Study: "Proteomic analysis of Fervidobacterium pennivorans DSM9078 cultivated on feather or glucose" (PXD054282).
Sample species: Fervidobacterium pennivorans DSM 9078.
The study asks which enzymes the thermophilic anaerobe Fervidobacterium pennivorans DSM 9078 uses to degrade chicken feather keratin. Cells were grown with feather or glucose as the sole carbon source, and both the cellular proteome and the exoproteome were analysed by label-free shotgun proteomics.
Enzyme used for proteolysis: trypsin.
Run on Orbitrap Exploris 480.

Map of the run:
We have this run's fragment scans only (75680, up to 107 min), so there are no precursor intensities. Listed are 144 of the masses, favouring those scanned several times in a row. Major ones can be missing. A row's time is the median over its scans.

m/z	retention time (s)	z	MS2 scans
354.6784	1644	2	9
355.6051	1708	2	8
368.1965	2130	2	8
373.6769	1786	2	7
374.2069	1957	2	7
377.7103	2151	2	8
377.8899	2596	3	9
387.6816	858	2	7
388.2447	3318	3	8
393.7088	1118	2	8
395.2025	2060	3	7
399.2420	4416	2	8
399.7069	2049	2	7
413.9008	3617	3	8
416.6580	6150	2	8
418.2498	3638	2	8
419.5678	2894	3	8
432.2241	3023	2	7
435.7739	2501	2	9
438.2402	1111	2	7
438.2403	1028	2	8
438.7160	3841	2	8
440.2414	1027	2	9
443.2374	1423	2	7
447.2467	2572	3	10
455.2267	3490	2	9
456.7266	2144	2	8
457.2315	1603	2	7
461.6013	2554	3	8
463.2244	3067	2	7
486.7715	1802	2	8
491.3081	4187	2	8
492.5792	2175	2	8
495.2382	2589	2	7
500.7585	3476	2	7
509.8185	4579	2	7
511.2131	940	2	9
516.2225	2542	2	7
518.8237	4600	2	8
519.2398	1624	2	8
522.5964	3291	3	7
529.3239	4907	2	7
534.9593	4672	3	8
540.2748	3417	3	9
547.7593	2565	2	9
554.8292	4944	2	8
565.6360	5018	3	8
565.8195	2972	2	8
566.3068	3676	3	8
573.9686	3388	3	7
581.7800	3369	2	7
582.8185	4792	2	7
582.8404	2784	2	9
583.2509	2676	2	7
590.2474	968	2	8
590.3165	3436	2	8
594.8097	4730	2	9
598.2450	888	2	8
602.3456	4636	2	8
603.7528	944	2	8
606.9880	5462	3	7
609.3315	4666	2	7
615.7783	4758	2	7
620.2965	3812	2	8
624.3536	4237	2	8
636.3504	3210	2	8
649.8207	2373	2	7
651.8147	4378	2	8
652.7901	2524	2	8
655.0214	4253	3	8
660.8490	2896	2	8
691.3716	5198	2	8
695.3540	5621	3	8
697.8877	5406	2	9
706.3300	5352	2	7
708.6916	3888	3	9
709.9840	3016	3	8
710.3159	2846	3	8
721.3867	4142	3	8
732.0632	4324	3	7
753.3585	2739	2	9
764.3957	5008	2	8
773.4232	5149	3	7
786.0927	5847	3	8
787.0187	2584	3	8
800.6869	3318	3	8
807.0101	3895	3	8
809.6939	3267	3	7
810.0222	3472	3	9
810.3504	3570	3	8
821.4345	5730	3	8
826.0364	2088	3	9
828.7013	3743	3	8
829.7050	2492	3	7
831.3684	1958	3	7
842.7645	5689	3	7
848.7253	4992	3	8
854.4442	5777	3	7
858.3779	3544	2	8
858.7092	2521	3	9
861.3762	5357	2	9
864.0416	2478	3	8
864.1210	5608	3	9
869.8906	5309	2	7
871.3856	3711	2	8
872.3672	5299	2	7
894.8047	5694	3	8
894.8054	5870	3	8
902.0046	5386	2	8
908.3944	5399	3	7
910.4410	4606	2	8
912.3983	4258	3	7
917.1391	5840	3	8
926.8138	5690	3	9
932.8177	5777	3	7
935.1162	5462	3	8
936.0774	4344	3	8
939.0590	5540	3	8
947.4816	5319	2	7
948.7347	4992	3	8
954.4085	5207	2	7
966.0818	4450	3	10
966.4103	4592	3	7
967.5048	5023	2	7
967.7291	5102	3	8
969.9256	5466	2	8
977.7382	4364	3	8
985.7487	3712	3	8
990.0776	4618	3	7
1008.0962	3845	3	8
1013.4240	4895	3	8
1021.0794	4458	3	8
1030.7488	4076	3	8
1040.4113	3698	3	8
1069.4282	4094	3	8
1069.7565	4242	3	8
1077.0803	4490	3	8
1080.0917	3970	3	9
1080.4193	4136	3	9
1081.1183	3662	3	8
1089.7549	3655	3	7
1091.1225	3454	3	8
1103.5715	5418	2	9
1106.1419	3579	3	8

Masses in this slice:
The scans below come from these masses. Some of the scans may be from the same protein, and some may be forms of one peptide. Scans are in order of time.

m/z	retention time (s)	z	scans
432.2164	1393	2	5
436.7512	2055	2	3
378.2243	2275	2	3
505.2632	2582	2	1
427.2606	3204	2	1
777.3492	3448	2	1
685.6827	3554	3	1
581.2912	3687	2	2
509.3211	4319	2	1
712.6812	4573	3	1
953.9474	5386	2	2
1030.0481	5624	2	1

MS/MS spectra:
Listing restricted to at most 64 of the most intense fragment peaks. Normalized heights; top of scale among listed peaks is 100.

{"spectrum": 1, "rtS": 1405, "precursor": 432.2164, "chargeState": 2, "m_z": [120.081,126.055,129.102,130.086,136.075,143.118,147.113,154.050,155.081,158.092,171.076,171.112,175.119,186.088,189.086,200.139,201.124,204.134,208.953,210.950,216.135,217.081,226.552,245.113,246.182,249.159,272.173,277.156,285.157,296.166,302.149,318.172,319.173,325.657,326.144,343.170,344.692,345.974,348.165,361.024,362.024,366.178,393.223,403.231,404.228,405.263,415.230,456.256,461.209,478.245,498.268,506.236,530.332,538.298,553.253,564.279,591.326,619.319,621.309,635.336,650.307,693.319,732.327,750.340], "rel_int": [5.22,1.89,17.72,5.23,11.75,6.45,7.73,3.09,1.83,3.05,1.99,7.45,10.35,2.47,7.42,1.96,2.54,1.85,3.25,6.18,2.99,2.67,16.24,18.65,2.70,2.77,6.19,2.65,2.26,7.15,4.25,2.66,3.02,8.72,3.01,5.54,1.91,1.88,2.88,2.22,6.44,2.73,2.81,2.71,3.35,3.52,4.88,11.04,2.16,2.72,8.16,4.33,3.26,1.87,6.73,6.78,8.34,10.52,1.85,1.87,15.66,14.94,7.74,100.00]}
Leading candidate: LGERYPE (very high)
Source protein: Glycogen synthase (glgA, H9UAQ9)
Assigned peaks: y6 at 750.34; y2 at 245.11; y5 at 693.32; imm Y at 136.08; b4 at 456.26; b5 at 619.32; a5 at 591.33; y6-H2O at 732.33; b2 at 171.11; y4 at 564.28; a2 at 143.12; internal GER at 343.17; internal GERY at 506.24

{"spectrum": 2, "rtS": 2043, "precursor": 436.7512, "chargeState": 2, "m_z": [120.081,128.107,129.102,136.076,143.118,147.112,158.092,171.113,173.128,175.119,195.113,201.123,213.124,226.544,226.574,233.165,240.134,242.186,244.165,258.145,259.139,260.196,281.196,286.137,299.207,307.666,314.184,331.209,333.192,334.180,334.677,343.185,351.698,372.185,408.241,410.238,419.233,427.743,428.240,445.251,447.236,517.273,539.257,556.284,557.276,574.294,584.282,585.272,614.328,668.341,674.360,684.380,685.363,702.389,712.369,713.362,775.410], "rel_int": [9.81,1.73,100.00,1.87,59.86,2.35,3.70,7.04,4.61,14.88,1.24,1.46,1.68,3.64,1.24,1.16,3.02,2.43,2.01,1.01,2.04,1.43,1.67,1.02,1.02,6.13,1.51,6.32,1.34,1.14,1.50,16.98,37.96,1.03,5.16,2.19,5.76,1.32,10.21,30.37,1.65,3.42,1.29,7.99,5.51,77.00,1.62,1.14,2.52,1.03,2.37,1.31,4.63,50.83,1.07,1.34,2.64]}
Leading candidate: GLVTNGGVR (very low); else GLVTGNGVR (very low)
Source protein: RraA family protein (ENT78_02435, A0A7V4KCB8), if the peptide is right
Assigned peaks (top candidate): a2 at 143.12; y7 at 702.39; y7++ at 351.70; y7-NH3++ at 343.19; y1 at 175.12; precursor-NH3++ at 428.24; b2 at 171.11; y3 at 331.21; y8++ at 408.24; y7-NH3 at 685.36; internal VT-CO at 173.13; y1-NH3 at 158.09; a3 at 242.19; y3-NH3 at 314.18; internal VT at 201.12; precursor-H2O++ at 427.74; y7-H2O at 684.38; internal VTNG at 372.19

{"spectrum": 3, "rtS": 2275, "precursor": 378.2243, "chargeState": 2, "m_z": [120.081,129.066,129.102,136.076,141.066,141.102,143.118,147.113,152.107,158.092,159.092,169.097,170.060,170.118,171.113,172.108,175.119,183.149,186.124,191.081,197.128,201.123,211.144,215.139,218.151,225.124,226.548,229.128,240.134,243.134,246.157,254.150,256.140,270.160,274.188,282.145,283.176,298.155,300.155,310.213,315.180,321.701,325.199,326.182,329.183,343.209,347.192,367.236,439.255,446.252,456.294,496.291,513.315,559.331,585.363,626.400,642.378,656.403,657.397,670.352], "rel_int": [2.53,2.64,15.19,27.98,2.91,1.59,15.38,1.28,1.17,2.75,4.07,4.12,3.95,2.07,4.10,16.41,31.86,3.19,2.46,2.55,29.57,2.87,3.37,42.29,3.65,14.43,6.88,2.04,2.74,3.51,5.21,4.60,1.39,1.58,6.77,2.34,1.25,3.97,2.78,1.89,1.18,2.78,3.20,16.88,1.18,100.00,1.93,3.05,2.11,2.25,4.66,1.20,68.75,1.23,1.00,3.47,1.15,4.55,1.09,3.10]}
Leading candidate: ELGLPAR (very high)
Source protein: Glycogen synthase (glgA, H9UAQ9)
Assigned peaks: y3 at 343.21; y5 at 513.32; a2 at 215.14; y1 at 175.12; y3-NH3 at 326.18; internal LG-CO at 143.12; b2-H2O at 225.12; y2 at 246.16; y4 at 456.29; internal PA at 169.10; internal LG at 171.11; b2 at 243.13; y6 at 626.40; internal LP at 211.14; y3-H2O at 325.20; internal LP-CO at 183.15; b3 at 300.16; y1-NH3 at 158.09; b3-H2O at 282.15; y2-NH3 at 229.13; internal PA-CO at 141.10; y5-NH3 at 496.29

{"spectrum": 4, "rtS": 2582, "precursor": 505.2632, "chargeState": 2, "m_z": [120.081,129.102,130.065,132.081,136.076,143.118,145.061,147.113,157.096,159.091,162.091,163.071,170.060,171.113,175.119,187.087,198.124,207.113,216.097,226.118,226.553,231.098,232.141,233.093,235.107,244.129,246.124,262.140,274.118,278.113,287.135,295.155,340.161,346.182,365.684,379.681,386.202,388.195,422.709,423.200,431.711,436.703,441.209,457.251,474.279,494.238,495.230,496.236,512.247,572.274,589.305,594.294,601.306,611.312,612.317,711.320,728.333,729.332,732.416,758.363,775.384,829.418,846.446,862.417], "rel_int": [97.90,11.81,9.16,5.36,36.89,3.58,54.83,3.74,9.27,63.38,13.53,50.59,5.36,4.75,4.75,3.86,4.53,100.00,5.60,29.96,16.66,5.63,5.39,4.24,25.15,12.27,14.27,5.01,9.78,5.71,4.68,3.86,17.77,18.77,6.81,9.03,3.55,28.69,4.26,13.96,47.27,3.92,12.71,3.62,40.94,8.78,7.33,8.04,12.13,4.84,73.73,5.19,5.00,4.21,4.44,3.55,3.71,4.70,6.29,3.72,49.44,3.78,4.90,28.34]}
Leading candidate: none found

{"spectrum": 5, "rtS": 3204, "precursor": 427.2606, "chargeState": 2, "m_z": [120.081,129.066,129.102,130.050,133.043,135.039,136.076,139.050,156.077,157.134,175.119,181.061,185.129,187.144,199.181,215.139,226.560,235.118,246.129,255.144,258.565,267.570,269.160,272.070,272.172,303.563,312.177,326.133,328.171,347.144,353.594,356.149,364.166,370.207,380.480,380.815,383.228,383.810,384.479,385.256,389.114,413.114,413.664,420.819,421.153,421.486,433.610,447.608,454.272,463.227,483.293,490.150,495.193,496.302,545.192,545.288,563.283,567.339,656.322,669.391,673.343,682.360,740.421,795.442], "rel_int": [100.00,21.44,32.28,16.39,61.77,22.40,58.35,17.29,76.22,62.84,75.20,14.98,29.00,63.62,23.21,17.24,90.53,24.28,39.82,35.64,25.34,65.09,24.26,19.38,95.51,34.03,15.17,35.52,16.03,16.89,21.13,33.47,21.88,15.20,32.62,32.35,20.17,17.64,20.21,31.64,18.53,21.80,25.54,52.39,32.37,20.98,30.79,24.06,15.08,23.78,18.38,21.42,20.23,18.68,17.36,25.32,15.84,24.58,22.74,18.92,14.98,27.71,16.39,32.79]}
Leading candidate: IASVLTIH (high)
Source protein: Glycogen synthase (glgA, H9UAQ9)
Assigned peaks: y1 at 156.08; a2 at 157.13; b2 at 185.13; y2 at 269.16; y6 at 669.39; y4 at 483.29; y7 at 740.42; y3 at 370.21

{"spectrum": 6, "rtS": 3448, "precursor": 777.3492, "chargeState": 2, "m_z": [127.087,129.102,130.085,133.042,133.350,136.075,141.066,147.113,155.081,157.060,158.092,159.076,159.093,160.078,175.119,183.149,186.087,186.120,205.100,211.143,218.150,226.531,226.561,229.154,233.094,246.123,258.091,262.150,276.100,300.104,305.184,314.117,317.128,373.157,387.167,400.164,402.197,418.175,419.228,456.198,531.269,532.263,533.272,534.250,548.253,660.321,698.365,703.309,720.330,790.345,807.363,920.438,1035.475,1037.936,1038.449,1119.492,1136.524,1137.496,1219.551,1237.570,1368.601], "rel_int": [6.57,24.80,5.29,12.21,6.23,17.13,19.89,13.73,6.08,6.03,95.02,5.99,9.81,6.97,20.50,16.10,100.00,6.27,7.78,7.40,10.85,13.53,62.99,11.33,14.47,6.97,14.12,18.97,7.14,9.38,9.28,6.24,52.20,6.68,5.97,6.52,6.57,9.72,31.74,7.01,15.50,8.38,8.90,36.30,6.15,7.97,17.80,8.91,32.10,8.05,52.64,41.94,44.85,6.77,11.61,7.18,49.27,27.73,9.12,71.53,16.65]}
Leading candidate: NAMTTDLSWDNSAK (very high)
Source protein: Glycogen synthase (glgA, H9UAQ9)
Assigned peaks: b2 at 186.09; a2 at 158.09; y11 at 1237.57; y7 at 807.36; b3 at 317.13; y10 at 1136.52; y9 at 1035.48; y5 at 534.25; y6 at 720.33; y4 at 419.23; y1-H2O at 129.10; internal SA-H2O at 141.07; y12 at 1368.60; internal MT at 233.09; y1 at 147.11; y2 at 218.15; imm W at 159.09; b4 at 418.18; b3-NH3 at 300.10; y3 at 305.18; y11-H2O at 1219.55; y6-NH3 at 703.31; internal MT-CO at 205.10; y10-NH3 at 1119.49; y4-NH3 at 402.20; b4-H2O at 400.16; internal SA at 159.08; y1-NH3 at 130.09

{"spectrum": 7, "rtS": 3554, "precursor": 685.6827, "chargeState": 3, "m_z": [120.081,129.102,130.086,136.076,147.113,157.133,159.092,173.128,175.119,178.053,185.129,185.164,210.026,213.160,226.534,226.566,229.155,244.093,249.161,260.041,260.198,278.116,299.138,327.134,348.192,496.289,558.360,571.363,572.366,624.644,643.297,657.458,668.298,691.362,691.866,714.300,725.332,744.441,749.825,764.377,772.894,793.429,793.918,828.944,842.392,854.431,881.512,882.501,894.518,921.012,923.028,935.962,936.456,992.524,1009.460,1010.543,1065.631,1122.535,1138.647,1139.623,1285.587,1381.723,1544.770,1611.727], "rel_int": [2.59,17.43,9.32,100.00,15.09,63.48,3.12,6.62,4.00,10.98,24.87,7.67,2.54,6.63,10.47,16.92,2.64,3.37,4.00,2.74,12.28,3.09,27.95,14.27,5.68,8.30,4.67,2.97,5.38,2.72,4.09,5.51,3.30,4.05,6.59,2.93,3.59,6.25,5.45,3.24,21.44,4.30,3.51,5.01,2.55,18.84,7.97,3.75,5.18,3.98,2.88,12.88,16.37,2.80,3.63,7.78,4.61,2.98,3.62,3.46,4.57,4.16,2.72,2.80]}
Leading candidate: ALYYYNEKEHWNALIK (very high)
Source protein: Glycogen synthase (glgA, H9UAQ9)
Assigned peaks: imm Y at 136.08; a2 at 157.13; internal YY-CO at 299.14; b2 at 185.13; y12++ at 772.89; y13++ at 854.43; y1-H2O at 129.10; y14++ 13C at 936.46; y1 at 147.11; internal YY at 327.13; y14++ at 935.96; y2 at 260.20; y1-NH3 at 130.09; y8 at 1010.54; y11++ 13C at 691.87; y6 at 744.44; b3 at 348.19; y5 at 558.36; y11 at 1381.72; y11++ at 691.36; y9 at 1138.65; internal NE at 244.09; y12-NH3++ at 764.38; imm W at 159.09; internal YN at 278.12; b12 at 1611.73; y8-H2O at 992.52; y12 at 1544.77

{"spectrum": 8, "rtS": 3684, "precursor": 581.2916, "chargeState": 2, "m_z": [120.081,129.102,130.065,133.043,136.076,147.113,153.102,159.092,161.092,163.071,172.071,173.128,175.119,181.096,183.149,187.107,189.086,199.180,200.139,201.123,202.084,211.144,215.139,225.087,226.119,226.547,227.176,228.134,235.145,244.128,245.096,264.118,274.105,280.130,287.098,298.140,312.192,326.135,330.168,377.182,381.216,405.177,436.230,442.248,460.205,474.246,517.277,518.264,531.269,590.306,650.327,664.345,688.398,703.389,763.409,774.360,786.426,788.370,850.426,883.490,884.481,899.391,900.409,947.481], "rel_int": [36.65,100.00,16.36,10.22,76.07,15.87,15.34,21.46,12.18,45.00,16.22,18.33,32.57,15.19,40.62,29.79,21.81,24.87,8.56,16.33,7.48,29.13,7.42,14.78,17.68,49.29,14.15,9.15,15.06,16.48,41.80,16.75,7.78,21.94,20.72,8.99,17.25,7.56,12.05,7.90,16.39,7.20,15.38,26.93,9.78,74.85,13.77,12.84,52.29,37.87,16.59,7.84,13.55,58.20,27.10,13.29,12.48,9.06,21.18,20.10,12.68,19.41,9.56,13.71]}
Leading candidate: DVPM(ox)IGMINR (very high)
Source protein: Glycogen synthase (glgA, H9UAQ9)
Assigned peaks: y8++ at 474.25; y6 at 703.39; y5 at 590.31; y1 at 175.12; a2 at 187.11; y7 at 850.43; y8 at 947.48; y7-CH4SO at 786.43

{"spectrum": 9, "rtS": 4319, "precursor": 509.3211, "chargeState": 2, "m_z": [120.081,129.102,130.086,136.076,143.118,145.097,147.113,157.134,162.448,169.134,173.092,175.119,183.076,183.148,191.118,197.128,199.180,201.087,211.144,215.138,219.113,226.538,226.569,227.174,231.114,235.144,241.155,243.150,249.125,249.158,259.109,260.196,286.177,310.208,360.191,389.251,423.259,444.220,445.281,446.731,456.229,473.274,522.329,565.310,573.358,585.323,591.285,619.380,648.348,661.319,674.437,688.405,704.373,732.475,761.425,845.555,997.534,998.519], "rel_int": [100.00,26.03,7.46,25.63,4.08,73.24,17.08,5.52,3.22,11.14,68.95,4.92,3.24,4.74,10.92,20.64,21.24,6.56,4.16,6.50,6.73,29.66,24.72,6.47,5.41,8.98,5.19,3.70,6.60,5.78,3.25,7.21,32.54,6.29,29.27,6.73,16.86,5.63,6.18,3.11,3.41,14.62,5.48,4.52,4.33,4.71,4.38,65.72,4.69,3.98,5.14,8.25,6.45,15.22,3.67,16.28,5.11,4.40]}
Leading candidate: TALIPVYLK (very high)
Source protein: Glycogen synthase (glgA, H9UAQ9)
Assigned peaks: a2 at 145.10; b2 at 173.09; y5 at 619.38; b3 at 286.18; internal PVY at 360.19; y1-H2O at 129.10; imm Y at 136.08; internal LI-CO at 199.18; internal PV at 197.13; y1 at 147.11; y3 at 423.26; y7 at 845.56; y6 at 732.48; internal IPVY at 473.27; internal PV-CO at 169.13; y1-NH3 at 130.09; y2 at 260.20; internal LI at 227.17; y4 at 522.33; internal IP-CO at 183.15; internal IP at 211.14

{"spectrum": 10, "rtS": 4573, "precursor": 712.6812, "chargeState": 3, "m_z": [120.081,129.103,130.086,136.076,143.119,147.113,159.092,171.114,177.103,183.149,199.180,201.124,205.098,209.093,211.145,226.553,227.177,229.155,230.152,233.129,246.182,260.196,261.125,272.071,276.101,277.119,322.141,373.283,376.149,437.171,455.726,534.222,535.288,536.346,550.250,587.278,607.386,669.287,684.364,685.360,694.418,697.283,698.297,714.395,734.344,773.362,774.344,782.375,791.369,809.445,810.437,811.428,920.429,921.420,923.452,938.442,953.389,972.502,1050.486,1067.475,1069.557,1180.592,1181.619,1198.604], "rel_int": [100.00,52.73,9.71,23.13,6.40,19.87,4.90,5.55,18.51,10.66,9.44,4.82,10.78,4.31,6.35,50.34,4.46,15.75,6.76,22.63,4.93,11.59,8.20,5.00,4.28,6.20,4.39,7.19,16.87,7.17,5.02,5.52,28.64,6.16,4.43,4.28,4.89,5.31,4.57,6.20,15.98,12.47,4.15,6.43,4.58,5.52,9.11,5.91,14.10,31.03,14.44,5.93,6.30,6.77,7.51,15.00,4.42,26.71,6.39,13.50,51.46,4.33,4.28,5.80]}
Leading candidate: TKEGNGFGFEPYDSAYLLK (very high)
Source protein: Glycogen synthase (glgA, H9UAQ9)
Assigned peaks: imm F at 120.08; y1-H2O at 129.10; y9 at 1069.56; y7 at 809.45; y9++ at 535.29; y8 at 972.50; imm Y at 136.08; internal PY-CO at 233.13; y1 at 147.11; internal GF-CO at 177.10; internal PYD at 376.15; y6 at 694.42; b9 at 938.44; b8 at 791.37; b10 at 1067.48; internal PYDSAY at 697.28; y2 at 260.20; internal GF at 205.10; y1-NH3 at 130.09; internal LL-CO at 199.18; b8-NH3 at 774.34; internal PY at 261.13; y3 at 373.28; internal YDSA at 437.17; b9-NH3 at 921.42; b2 at 230.15; b9-H2O at 920.43; internal FE at 277.12; y4 at 536.35; y10 at 1198.60; internal PYDSA at 534.22; b8-H2O at 773.36; y5 at 607.39; b7 at 734.34; internal LL at 227.18; internal SAY at 322.14; y10-H2O at 1180.59; b6 at 587.28

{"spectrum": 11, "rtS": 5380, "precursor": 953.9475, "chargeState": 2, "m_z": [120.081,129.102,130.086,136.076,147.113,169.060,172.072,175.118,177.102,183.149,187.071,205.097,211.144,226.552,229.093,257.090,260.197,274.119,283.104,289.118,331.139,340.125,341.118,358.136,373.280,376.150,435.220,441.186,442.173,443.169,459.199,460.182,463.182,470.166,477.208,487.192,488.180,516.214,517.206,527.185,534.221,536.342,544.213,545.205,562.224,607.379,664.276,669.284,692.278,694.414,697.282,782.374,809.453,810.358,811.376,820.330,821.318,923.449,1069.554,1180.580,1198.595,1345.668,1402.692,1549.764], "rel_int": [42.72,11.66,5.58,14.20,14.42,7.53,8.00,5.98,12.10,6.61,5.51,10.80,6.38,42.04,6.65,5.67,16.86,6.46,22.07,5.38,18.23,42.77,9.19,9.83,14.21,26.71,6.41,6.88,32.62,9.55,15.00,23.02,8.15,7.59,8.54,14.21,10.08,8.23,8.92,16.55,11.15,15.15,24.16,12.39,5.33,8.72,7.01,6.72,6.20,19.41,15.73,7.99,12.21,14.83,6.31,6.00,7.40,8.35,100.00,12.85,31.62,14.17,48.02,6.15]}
Compared with scan 10, the neutral mass is about 229.14 Da lighter. The peaks in common include that scan's y1, y2, y3, y4, y5, y6, y9 and y10. Shifted by that mass: that scan's b6 to 358.14 (b4 here), b8 to 562.22 (b6 here).
Leading candidate: EGNGFGFEPYDSAYLLK (very high)
Source protein: Glycogen synthase (glgA, H9UAQ9)
Assigned peaks: y9 at 1069.55; y12 at 1402.69; b4-H2O at 340.13; imm F at 120.08; y10 at 1198.60; internal PYD at 376.15; b6-H2O at 544.21; b3-H2O at 283.10; y6 at 694.41; y2 at 260.20; internal PYDSAY at 697.28; y4 at 536.34; y1 at 147.11; y3 at 373.28; b5-H2O at 487.19; imm Y at 136.08; y11 at 1345.67; y10-H2O at 1180.58; b6-NH3 at 545.21; internal GF-CO at 177.10; y1-H2O at 129.10; internal PYDSA at 534.22; internal GF at 205.10; b5-NH3 at 488.18; b4 at 358.14; y5 at 607.38; internal PYDS at 463.18; internal GN at 172.07; b2-H2O at 169.06; b8-NH3 at 821.32; internal GNG at 229.09; b7-NH3 at 692.28; y13 at 1549.76; b8-H2O at 820.33; y1-NH3 at 130.09; b2 at 187.07; b6 at 562.22

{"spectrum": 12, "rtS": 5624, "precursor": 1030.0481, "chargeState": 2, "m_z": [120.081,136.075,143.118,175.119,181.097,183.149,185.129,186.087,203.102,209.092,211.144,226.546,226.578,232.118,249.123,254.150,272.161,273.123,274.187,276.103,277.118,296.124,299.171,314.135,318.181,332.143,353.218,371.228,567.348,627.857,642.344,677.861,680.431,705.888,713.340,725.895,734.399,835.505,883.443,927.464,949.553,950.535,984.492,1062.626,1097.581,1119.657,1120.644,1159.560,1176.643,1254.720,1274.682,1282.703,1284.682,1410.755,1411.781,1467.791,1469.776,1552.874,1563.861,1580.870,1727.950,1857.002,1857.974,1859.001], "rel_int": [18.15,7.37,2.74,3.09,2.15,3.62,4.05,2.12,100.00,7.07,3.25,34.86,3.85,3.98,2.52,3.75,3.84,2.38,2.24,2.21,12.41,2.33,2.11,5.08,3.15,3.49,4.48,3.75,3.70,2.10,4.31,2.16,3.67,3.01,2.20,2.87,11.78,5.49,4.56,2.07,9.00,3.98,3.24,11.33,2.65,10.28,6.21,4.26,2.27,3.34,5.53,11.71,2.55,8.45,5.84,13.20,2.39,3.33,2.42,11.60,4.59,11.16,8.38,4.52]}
Leading candidate: IASVLTIHNLGYQGIFEPS (very high)
Source protein: Glycogen synthase (glgA, H9UAQ9)
Assigned peaks: y2 at 203.10; imm F at 120.08; b14 at 1467.79; internal FE at 277.12; b14++ at 734.40; b12 at 1282.70; b15 at 1580.87; b10 at 1062.63; b17 at 1857.00; b11 at 1119.66; b9 at 949.55; b13 at 1410.76; y17-NH3 at 1857.97; imm Y at 136.08; b8 at 835.51; y3-H2O at 314.14; b16 at 1727.95; b4-H2O at 353.22; b2 at 185.13; b3 at 272.16; b3-H2O at 254.15; b4 at 371.23; b6-H2O at 567.35; b7-H2O at 680.43; y3 at 332.14; a12 at 1254.72; a15 at 1552.87; internal GIF at 318.18; b13++ at 705.89; b14-NH3++ at 725.90; internal FE-CO at 249.12; b15-NH3 at 1563.86; internal QG at 186.09; internal QGI at 299.17

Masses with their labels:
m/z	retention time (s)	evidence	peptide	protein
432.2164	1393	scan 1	LGERYPE	glgA
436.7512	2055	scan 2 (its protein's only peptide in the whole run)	GLVTNGGVR (only a guess)	RraA family protein (A0A7V4KCB8), if the peptide is right (rests on one peptide)
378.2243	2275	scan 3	ELGLPAR	glgA
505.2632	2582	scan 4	unknown	-
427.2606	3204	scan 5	IASVLTIH	glgA
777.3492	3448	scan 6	NAMTTDLSWDNSAK	glgA
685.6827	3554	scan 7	ALYYYNEKEHWNALIK	glgA
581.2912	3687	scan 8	DVPM(ox)IGMINR	glgA
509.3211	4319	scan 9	TALIPVYLK	glgA
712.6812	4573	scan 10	TKEGNGFGFEPYDSAYLLK	glgA
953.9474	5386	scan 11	EGNGFGFEPYDSAYLLK	glgA
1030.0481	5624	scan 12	IASVLTIHNLGYQGIFEPS	glgA

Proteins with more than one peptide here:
- Scans 1, 3, 5, 6, 7, 8, 9, 10, 11 and 12: 10 peptides of Glycogen synthase (glgA, H9UAQ9). These scans cover residues 143-151, 163-181, 290-306, 347-353, 418-436 and 441-470 of its 484 residues.